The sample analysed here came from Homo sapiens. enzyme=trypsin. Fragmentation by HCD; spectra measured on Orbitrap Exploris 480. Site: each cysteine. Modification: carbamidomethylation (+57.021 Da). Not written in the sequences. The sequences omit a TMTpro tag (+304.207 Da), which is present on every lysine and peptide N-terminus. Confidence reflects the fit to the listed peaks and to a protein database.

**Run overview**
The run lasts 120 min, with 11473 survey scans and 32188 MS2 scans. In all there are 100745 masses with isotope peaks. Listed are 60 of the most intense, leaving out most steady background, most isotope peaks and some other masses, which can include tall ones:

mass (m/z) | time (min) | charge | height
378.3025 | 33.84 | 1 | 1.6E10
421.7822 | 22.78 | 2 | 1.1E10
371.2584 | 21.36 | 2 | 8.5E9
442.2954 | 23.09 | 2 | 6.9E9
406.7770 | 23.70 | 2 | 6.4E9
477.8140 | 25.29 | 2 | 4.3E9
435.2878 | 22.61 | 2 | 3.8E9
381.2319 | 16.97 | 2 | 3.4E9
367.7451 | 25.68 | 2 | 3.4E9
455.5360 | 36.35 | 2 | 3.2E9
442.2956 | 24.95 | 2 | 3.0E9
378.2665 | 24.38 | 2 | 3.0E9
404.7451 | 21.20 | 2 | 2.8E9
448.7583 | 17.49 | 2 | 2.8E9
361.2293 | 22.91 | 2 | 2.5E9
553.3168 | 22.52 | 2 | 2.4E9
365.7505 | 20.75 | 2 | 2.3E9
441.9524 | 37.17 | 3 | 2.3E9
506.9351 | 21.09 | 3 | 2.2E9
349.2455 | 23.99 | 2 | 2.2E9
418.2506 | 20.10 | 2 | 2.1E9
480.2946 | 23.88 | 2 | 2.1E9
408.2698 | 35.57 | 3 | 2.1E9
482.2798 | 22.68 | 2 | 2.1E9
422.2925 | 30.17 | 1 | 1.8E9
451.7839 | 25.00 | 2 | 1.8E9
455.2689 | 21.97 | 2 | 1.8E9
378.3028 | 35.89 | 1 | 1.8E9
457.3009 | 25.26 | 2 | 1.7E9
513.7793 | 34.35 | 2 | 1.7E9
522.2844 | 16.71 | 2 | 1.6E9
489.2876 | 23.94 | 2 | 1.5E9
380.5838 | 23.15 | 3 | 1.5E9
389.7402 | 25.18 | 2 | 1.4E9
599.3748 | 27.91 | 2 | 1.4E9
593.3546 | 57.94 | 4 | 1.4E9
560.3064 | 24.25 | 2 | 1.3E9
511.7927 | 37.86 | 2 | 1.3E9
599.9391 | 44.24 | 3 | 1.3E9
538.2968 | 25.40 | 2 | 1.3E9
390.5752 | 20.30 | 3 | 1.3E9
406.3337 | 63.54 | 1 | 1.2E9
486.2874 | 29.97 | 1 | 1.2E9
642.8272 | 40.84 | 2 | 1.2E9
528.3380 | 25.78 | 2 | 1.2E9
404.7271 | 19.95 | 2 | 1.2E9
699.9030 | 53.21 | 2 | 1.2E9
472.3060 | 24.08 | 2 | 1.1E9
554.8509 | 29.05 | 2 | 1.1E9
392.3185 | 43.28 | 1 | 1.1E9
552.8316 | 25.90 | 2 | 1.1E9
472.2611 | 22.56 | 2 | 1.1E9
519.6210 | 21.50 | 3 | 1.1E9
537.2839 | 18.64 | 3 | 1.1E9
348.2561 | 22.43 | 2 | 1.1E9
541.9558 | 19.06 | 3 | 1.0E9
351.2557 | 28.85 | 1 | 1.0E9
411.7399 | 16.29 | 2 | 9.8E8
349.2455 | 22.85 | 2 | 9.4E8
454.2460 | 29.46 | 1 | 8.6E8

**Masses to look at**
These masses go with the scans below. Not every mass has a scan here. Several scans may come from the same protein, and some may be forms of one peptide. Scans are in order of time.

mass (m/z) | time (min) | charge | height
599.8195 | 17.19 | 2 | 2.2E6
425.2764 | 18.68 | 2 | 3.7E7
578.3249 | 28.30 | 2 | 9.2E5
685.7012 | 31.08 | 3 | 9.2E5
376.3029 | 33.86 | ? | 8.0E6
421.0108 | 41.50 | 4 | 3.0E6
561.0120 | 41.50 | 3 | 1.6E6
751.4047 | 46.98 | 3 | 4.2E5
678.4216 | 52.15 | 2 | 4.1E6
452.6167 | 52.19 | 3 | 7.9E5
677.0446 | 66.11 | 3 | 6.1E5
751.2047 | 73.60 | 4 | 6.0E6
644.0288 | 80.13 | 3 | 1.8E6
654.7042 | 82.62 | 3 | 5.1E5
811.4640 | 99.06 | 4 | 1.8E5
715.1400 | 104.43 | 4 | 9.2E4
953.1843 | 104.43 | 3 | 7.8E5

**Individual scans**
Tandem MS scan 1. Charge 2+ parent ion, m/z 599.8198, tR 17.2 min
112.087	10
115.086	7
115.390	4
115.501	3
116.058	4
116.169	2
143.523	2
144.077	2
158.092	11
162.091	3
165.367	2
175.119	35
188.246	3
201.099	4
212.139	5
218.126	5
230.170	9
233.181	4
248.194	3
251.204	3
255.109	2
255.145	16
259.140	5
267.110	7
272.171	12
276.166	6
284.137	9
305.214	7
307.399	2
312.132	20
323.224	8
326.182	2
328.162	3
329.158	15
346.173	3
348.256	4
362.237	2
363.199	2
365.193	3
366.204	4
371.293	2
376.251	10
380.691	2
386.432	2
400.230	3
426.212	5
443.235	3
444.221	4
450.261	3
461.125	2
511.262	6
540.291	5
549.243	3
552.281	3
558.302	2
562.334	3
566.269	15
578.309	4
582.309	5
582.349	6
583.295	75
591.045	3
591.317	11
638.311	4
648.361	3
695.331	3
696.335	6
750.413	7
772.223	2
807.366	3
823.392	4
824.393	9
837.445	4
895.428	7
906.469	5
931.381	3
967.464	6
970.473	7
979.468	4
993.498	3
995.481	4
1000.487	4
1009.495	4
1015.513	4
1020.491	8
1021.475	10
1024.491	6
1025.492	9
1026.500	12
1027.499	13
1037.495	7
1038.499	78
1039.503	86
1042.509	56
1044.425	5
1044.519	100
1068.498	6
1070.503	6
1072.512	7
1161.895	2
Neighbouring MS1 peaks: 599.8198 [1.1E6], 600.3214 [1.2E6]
Interpreted peaks:
- y1 +R, 175.12
- y2 +T, 276.17
- y3 +S, 363.20
- y6 +STS, 638.31
- y7 +G, 695.33
- y8 +Q, 823.39
- b1 +A, 376.25
- b4 +QGS, 648.36
- y1-NH3, 158.09
- y2-NH3, 259.14
- y3-NH3, 346.17
- a1, 348.26
- imm R-NH3, 112.09
- cleaved tag, 305.21
Best candidate: AQGSTSSTR 0.90
Protein: Tyrosine-protein phosphatase non-receptor type substrate 1 (SIRPA, P78324)

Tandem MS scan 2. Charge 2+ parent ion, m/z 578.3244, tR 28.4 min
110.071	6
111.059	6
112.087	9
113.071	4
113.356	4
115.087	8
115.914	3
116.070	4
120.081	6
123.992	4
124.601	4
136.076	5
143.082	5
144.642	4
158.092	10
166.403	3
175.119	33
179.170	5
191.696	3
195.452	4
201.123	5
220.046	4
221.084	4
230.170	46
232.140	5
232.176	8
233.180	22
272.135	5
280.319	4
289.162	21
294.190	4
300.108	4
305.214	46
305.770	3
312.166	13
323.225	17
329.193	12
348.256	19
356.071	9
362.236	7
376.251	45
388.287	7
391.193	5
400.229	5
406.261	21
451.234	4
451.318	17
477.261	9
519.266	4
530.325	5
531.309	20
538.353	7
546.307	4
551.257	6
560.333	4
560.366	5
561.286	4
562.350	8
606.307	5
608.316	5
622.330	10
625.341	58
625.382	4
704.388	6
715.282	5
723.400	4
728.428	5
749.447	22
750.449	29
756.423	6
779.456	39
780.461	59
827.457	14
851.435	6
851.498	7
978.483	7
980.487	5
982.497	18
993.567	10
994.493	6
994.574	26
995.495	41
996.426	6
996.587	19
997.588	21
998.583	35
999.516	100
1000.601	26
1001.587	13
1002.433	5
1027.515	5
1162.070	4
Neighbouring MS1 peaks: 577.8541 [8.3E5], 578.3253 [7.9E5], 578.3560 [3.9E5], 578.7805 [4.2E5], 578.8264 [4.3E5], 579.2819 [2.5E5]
Interpreted peaks:
- y1 +R, 175.12
- y2 +G, 232.14
- y3 +P, 329.19
- y4 +A, 400.23
- y7 +AGP, 625.34
- b2 +EP, 531.31
- b5 +AGP, 756.42
- b6 +A, 827.46
- y1-NH3, 158.09
- y3-NH3, 312.17
- y7-NH3, 608.32
- a1, 406.26
- a5, 728.43
- imm R-NH3, 112.09
- cleaved tag, 305.21
Best candidate: EPAGPAPGR 0.55 or something else 0.45
Protein: Tyrosine-protein phosphatase non-receptor type substrate 1 (SIRPA, P78324), if the peptide is right

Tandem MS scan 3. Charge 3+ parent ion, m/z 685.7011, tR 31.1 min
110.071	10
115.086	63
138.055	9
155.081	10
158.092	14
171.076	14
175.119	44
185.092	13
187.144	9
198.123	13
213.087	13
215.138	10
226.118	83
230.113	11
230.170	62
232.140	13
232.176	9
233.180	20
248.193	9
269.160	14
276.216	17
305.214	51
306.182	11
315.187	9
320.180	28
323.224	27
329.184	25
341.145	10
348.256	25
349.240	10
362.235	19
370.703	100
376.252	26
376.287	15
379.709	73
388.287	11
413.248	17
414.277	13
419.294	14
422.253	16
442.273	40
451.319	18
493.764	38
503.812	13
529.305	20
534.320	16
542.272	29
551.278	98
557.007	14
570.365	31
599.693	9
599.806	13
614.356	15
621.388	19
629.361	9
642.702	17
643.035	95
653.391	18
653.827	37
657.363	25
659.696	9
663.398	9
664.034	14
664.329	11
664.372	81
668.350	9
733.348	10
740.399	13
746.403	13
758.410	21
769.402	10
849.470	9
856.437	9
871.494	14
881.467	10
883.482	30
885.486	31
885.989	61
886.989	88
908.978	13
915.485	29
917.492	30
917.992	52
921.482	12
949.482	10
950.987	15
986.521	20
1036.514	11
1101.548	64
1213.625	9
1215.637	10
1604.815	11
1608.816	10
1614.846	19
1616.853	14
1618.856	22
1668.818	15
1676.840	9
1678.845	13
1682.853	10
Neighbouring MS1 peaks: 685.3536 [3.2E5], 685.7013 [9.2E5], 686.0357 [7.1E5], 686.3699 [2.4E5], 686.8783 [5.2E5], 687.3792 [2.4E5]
Interpreted peaks: no ion series assigned
Best candidate: none found

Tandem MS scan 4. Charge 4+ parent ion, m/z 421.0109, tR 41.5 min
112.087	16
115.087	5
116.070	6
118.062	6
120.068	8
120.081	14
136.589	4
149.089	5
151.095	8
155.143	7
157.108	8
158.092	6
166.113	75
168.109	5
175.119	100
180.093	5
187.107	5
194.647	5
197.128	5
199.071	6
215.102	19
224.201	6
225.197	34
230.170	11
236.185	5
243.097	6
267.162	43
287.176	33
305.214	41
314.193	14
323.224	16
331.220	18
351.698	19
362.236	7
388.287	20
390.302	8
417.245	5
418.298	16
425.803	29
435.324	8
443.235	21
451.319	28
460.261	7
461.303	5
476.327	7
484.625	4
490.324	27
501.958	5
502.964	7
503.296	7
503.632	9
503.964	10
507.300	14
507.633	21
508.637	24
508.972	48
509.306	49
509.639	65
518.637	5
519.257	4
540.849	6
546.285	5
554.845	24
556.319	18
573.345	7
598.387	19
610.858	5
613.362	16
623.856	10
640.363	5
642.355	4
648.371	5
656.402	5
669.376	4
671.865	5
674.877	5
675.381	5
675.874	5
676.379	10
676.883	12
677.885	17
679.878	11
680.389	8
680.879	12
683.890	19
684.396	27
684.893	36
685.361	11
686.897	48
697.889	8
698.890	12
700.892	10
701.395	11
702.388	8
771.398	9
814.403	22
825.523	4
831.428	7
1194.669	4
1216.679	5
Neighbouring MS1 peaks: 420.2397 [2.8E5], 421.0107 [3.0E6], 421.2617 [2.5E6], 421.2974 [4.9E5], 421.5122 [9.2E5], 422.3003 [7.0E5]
Interpreted peaks:
- y1 +R, 175.12
- y2 +R, 331.22
- y2++, 166.11
- y3 +E, 460.26
- y4 +I, 573.35
- y4++, 287.18
- y5 +E, 702.39
- y5++, 351.70
- y6 +E, 831.43
- b1 +L, 418.30
- b2++ +K, 425.80
- b3++ +E, 490.32
- b4++ +E, 554.85
- y1-H2O, 157.11
- y1-NH3, 158.09
- y2-NH3, 314.19
- y3-NH3, 443.24
- y4-NH3, 556.32
- y5-NH3, 685.36
- y6-NH3, 814.40
- y7-NH3++, 623.86
- a1, 390.30
- imm R-NH3, 112.09
- cleaved tag, 305.21
Best candidate: LKEEIERR 0.99
Protein: Caldesmon (CALD1, Q05682)

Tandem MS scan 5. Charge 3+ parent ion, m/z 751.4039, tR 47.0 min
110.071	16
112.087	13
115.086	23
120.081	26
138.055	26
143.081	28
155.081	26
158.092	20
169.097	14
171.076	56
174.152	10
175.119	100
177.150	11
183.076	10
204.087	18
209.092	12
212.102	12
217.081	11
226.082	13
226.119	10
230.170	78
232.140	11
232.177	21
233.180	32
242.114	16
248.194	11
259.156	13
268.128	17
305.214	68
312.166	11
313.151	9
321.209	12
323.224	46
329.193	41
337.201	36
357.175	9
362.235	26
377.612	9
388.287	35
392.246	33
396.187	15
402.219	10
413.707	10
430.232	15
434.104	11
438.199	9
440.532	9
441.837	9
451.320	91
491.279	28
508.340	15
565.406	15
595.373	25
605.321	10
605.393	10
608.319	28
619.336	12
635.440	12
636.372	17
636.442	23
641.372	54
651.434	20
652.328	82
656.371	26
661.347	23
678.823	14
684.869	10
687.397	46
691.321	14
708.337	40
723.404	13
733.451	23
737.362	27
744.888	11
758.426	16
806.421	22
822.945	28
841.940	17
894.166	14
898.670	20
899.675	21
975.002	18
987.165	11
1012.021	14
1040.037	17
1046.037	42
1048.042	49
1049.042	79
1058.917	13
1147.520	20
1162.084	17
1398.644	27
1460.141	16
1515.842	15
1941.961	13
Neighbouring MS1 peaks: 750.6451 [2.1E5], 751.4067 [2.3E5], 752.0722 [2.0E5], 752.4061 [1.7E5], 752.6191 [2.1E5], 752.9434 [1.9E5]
Interpreted peaks:
- y1 +R, 175.12
- y2 +G, 232.14
- y3 +P, 329.19
- y6 +ALQ, 641.37
- y11, 1515.84
- y11++, 758.43
- y12++ +E, 822.95
- b1 +S, 392.25
- b3 +TD, 608.32
- b4 +E, 737.36
- b9++, 806.42
- b10++ +A, 841.94
- y1-NH3, 158.09
- y3-NH3, 312.17
- imm R-NH3, 112.09
- cleaved tag, 305.21
Best candidate: STDEPSE(+14.02)KDALQPGR 0.45 or STDEPSEKD(+14.02)ALQPGR 0.40
The peaks do not settle the modification site.
Protein: Fructose-1,6-bisphosphatase 1 (FBP1, P09467)

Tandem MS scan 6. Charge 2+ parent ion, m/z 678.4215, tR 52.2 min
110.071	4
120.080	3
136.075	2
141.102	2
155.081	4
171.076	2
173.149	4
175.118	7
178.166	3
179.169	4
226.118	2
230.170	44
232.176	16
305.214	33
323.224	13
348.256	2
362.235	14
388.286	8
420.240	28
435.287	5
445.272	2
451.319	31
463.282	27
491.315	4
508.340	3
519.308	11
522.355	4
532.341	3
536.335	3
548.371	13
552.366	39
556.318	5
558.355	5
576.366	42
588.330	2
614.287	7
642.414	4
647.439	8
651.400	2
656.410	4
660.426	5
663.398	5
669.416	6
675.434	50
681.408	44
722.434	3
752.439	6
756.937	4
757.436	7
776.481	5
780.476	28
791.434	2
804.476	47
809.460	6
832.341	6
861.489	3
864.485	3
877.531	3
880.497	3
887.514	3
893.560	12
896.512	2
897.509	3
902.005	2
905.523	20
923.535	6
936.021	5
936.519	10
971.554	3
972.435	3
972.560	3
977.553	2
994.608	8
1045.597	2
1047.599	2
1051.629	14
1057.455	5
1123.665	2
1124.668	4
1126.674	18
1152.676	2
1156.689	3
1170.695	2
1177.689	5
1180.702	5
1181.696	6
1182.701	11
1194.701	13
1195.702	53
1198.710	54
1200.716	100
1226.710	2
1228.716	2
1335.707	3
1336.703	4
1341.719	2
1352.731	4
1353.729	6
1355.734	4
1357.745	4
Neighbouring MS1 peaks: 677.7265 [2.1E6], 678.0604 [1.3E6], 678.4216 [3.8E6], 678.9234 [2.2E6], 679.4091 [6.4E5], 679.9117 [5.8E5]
Interpreted peaks:
- y1 +K, 451.32
- y2 +T, 552.37
- y3 +Q(+0.98), 681.41
- y4 +V, 780.48
- y5 +L, 893.56
- y6 +T, 994.61
- b1 +G, 362.24
- b2 +T, 463.28
- b3 +L, 576.37
- b4 +V, 675.43
- b5 +Q(+0.98), 804.48
- b6 +T, 905.52
- y3-H2O, 663.40
- b2-H2O, 445.27
- b3-H2O, 558.36
- b6-H2O, 887.51
- a2, 435.29
- a3, 548.37
- a4, 647.44
- a5, 776.48
- a6, 877.53
- prec-H2O++, 669.42
- cleaved tag, 305.21
Best candidate: GTLVQ(+0.98)TK 0.99
Protein: Histone H1.4 (H1-4, P10412) (or a close relative)

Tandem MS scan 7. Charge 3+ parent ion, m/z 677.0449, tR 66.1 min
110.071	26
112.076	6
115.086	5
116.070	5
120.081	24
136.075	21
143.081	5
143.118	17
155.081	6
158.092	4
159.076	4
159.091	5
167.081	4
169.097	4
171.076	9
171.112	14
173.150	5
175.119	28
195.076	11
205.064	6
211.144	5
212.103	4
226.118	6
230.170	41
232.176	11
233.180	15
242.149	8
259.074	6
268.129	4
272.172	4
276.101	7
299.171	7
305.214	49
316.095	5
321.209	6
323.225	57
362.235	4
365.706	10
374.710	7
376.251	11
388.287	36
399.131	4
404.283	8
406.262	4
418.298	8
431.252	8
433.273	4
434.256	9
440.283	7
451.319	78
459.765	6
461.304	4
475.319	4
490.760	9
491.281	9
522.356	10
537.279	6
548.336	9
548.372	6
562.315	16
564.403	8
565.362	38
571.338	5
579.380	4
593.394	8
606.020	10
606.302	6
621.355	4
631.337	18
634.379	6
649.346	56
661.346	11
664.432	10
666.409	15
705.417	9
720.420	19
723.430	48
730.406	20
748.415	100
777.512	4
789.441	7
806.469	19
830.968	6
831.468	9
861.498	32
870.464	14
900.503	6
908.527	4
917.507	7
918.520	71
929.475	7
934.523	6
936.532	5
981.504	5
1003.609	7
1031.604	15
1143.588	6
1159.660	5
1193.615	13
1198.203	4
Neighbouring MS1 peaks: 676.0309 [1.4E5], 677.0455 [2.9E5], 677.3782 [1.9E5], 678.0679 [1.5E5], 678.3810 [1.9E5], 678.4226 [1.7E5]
Interpreted peaks:
- y1 +K, 451.32
- y2 +N, 565.36
- y3 +T, 666.41
- y4 +G, 723.43
- y5 +M(+15.99), 870.46
- b1 +A, 376.25
- b2 +G, 433.27
- b3 +Q(+0.98), 562.32
- b4 +S, 649.35
- b5 +V, 748.42
- b6 +I, 861.50
- b7 +G, 918.52
- b8 +L, 1031.60
- b9 +Q, 1159.66
- y2-NH3, 548.34
- y4-H2O, 705.42
- y5-CH4SO, 806.47
- y6-CH4SO, 934.52
- y6-NH3, 981.50
- y6-H2O++, 490.76
- b4-H2O, 631.34
- b5-H2O, 730.41
- b7-H2O, 900.50
- a4, 621.36
- a5, 720.42
- a8, 1003.61
- int IG-CO, 143.12
- int GT, 159.08
- int IG, 171.11
- int M(+15.99)G, 205.06
- int LQ, 242.15
- int QM(+15.99), 276.10
- int GLQ, 299.17
- cleaved tag, 305.21
Best candidate: AGQ(+0.98)SVIGLQM(+15.99)GTNK 0.98
Protein: Calponin-3 (CNN3, Q15417)

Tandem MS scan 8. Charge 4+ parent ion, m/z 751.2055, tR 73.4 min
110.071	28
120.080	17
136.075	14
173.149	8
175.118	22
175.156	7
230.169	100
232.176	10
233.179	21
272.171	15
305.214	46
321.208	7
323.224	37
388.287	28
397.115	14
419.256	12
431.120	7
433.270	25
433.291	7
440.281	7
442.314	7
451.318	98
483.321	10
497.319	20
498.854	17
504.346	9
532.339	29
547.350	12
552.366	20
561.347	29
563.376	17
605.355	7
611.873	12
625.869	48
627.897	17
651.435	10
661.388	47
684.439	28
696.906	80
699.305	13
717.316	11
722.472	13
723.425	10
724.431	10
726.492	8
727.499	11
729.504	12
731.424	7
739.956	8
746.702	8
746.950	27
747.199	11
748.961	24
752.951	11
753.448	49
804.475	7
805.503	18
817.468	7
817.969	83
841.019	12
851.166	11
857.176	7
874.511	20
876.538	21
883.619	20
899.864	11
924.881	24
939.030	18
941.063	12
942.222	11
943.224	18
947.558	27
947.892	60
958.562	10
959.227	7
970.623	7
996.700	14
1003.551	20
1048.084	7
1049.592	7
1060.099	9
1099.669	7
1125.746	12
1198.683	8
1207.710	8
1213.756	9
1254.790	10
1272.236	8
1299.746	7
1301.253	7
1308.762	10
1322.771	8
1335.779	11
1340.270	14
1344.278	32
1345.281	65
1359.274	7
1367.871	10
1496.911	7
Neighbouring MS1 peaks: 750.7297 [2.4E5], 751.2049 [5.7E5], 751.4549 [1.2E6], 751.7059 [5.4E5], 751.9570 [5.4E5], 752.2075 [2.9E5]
Interpreted peaks:
- y1 +K, 451.32
- y2 +K, 883.62
- y2++, 442.31
- y3 +L, 996.70
- y3++, 498.85
- y4 +E, 1125.75
- y4++, 563.38
- y5 +E, 1254.79
- y5++, 627.90
- y6 +L, 1367.87
- y6++, 684.44
- y7 +E, 1496.91
- y7++, 748.96
- y8++ +L, 805.50
- y9++ +A, 841.02
- y10++ +A, 876.54
- y11++ +E, 941.06
- y14+++ +KQQ, 857.18
- b1 +Q, 433.27
- b2++ +K, 433.29
- b3++ +Q, 497.32
- b4++ +Q, 561.35
- b5++ +E, 625.87
- b6++ +A, 661.39
- b7++ +A, 696.91
- b8++ +L, 753.45
- b9++ +E, 817.97
- b10++ +L, 874.51
- b11++ +E, 939.03
- b12++ +E, 1003.55
- b13++ +L, 1060.10
- b14+++ +K, 851.17
- y7-H2O++, 739.96
- prec-H2O++++, 746.70
- prec-NH3++++, 746.95
- int EELK, 804.48
- cleaved tag, 305.21
- prec-NH3++++ M+1, 747.20
Best candidate: QKQQEAALELEELKK 0.99
Protein: Caldesmon (CALD1, Q05682)

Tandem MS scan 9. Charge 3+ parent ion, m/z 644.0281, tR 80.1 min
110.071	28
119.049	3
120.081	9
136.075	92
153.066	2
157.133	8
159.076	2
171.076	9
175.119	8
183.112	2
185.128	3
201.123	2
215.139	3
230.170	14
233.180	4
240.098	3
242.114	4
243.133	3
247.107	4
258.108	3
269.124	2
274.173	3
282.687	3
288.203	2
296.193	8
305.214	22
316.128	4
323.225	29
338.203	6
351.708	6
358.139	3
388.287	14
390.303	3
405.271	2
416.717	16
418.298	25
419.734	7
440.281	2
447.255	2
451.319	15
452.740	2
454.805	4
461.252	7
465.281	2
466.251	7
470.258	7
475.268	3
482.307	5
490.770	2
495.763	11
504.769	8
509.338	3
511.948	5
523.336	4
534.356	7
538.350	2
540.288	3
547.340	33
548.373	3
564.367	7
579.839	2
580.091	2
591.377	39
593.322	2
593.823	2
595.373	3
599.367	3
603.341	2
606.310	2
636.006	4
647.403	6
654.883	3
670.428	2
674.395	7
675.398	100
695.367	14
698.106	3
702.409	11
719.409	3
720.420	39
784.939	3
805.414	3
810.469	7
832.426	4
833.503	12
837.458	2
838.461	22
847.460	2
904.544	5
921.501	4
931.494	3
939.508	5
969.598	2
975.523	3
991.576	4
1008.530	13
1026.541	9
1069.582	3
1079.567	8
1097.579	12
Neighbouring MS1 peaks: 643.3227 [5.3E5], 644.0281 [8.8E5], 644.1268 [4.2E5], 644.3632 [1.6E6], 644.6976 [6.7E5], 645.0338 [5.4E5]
Interpreted peaks:
- y1 +K, 451.32
- y2 +T(-18.01), 534.36
- y3 +G, 591.38
- y3++, 296.19
- y4 +E, 720.42
- y5 +I, 833.50
- y6 +A, 904.54
- y7 +S, 991.58
- b1 +L, 418.30
- b2 +E, 547.34
- b3 +Q, 675.40
- b4 +Y, 838.46
- b5 +T, 939.51
- b6 +S, 1026.54
- b7 +A, 1097.58
- y4-H2O, 702.41
- y4-H2O++, 351.71
- b5-H2O, 921.50
- b6-H2O, 1008.53
- b7-H2O, 1079.57
- a1, 390.30
- a3, 647.40
- a4, 810.47
- a7, 1069.58
- int AI-CO, 157.13
- int SA, 159.08
- int AI, 185.13
- int IE-CO, 215.14
- int EQ-H2O, 240.10
- int IE, 243.13
- int EQ, 258.11
- imm Y, 136.08
- cleaved tag, 305.21
Best candidate: LEQYTSAIEGT(-18.01)K 0.90
Protein: Caldesmon (CALD1, Q05682)

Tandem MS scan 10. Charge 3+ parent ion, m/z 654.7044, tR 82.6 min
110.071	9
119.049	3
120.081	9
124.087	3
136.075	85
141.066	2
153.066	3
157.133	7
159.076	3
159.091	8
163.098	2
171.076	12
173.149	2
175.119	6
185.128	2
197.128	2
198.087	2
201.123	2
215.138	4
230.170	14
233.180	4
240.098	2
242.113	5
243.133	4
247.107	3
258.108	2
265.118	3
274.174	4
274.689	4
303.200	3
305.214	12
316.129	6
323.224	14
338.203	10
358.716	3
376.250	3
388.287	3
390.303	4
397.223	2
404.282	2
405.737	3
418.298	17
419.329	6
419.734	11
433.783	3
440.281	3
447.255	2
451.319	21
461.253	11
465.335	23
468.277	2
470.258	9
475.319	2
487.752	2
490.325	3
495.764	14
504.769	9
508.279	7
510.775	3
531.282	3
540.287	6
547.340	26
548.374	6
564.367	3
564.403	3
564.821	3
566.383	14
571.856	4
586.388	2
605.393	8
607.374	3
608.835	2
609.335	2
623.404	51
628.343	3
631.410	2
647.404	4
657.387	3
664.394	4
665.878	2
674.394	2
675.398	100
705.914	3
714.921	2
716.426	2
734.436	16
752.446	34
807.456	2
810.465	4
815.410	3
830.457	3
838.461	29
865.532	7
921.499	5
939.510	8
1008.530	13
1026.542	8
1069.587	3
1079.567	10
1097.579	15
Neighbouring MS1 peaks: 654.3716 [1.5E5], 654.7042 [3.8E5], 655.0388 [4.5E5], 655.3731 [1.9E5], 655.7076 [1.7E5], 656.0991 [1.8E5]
Interpreted peaks: no ion series assigned
Best candidate: no reliable match

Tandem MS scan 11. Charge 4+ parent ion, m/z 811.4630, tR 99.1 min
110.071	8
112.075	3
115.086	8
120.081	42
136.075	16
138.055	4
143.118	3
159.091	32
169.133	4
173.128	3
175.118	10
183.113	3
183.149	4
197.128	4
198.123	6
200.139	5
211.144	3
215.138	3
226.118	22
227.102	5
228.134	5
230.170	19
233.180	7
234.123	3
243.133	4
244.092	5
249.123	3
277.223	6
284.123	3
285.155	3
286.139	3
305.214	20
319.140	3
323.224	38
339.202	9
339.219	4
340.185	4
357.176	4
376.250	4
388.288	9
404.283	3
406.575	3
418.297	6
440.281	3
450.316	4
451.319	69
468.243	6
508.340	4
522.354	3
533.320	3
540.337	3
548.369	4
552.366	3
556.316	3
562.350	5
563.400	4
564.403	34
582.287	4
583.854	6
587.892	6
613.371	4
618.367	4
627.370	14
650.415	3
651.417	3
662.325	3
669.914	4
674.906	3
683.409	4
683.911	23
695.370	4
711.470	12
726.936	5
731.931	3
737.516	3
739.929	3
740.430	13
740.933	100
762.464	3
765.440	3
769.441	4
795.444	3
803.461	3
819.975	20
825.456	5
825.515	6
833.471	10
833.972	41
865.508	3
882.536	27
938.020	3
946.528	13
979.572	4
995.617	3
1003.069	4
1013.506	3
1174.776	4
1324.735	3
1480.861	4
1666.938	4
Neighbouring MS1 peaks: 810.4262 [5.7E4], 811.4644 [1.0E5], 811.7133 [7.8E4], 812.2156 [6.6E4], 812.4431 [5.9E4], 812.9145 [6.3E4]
Interpreted peaks:
- y1 +K, 451.32
- y2 +I, 564.40
- y3 +F, 711.47
- y4 +N, 825.52
- y5 +G, 882.54
- y6 +I, 995.62
- y10++, 740.43
- b1 +K, 737.52
- b4++ +VNE, 540.34
- b5++ +S, 583.85
- b6++ +S, 627.37
- b7++ +L, 683.91
- b8 +N, 1480.86
- b8++, 740.93
- b9 +W, 1666.94
- b9++, 833.97
- b11++ +PQ, 946.53
- b12++ +L, 1003.07
- y5-NH3, 865.51
- b6-H2O++, 618.37
- b7-H2O++, 674.91
- b8-H2O++, 731.93
- b9-NH3++, 825.46
- b11-NH3++, 938.02
- int PQ-CO, 198.12
- int LN-CO, 200.14
- int LE-CO, 215.14
- int PQ, 226.12
- int LN, 228.13
- int LE, 243.13
- int NE, 244.09
- int NIG, 285.16
- int GNF, 319.14
- int PQL, 339.20
- int LEN, 357.18
- int PQLE, 468.24
- int PQLEN, 582.29
- int PQLENI, 695.37
- imm F, 120.08
- imm W, 159.09
- cleaved tag, 305.21
Best candidate: KVNESSLNWPQLENIGNFIK 0.99
Protein: Calponin-3 (CNN3, Q15417)

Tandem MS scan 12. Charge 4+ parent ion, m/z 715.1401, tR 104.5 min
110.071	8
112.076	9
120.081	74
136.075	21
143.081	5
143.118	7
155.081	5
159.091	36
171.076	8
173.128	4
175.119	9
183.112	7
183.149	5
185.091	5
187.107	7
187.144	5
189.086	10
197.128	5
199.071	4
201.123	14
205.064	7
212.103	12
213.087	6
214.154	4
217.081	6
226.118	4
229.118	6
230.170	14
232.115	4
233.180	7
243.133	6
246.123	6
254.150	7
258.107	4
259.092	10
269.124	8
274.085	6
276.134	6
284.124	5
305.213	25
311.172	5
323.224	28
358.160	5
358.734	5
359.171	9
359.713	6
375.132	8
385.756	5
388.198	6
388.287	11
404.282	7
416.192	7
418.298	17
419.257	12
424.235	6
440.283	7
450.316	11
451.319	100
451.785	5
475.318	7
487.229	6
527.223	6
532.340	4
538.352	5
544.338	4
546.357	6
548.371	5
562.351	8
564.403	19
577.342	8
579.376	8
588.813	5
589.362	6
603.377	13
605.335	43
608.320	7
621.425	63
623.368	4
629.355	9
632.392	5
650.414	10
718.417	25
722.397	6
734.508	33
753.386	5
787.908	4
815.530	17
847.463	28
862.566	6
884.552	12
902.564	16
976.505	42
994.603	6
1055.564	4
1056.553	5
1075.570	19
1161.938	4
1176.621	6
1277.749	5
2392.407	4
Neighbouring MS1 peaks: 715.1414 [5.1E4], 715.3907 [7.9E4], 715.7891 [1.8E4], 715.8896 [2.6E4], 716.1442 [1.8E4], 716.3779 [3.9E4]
Interpreted peaks:
- y1 +K, 451.32
- y2 +L, 564.40
- y3 +G, 621.43
- y4 +L, 734.51
- y5 +Q, 862.57
- y9, 1277.75
- b1 +N, 419.26
- b2 +W, 605.34
- b3 +I, 718.42
- b4 +E, 847.46
- b5 +E, 976.51
- b6 +V, 1075.57
- b7 +T, 1176.62
- a2, 577.34
- int GP, 155.08
- int VT-CO, 173.13
- int VT-H2O, 183.11
- int VT, 201.12
- int GM(+15.99), 205.06
- int PN, 212.10
- int EV, 229.12
- int IE, 243.13
- int EE, 259.09
- int GPN, 269.12
- int FQ, 276.13
- int EEV, 358.16
- int PNF, 359.17
- int GPNF, 416.19
- int PNFQ, 487.23
- imm F, 120.08
- imm W, 159.09
- cleaved tag, 305.21
Best candidate: NWIEEVTGM(+15.99)SIGPNFQLGLK 0.99
Protein: Calponin-3 (CNN3, Q15417)

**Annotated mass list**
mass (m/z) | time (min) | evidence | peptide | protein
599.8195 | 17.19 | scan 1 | AQGSTSSTR | SIRPA
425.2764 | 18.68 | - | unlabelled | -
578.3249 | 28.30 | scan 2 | EPAGPAPGR (uncertain) | SIRPA, if the peptide is right
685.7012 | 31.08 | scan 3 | unlabelled | -
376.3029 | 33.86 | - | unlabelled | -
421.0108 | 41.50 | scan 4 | LKEEIERR | CALD1
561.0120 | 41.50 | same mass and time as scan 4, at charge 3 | LKEEIERR | CALD1
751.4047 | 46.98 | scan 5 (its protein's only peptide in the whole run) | STDEPSE(+14.02)KDALQPGR (site uncertain) | FBP1 (rests on one peptide)
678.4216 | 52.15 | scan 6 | GTLVQ(+0.98)TK | H1-4 (or a close relative)
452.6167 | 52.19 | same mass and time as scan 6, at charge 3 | GTLVQ(+0.98)TK | H1-4 (or a close relative)
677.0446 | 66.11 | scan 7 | AGQ(+0.98)SVIGLQM(+15.99)GTNK | CNN3
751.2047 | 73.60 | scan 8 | QKQQEAALELEELKK | CALD1
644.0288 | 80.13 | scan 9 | LEQYTSAIEGT(-18.01)K | CALD1
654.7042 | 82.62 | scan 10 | unlabelled | -
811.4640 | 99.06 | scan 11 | KVNESSLNWPQLENIGNFIK | CNN3
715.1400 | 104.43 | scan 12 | NWIEEVTGM(+15.99)SIGPNFQLGLK | CNN3
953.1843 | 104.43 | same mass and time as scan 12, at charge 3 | NWIEEVTGM(+15.99)SIGPNFQLGLK | CNN3

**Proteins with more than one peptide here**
- Scans 4, 8 and 9: 3 peptides of Caldesmon (CALD1, Q05682). These scans cover residues 556-570, 604-611 and 679-690 of its 793 residues.
- Scans 7, 11 and 12: 3 peptides of Calponin-3 (CNN3, Q15417). These scans cover residues 34-53, 72-91 and 159-172 of its 329 residues.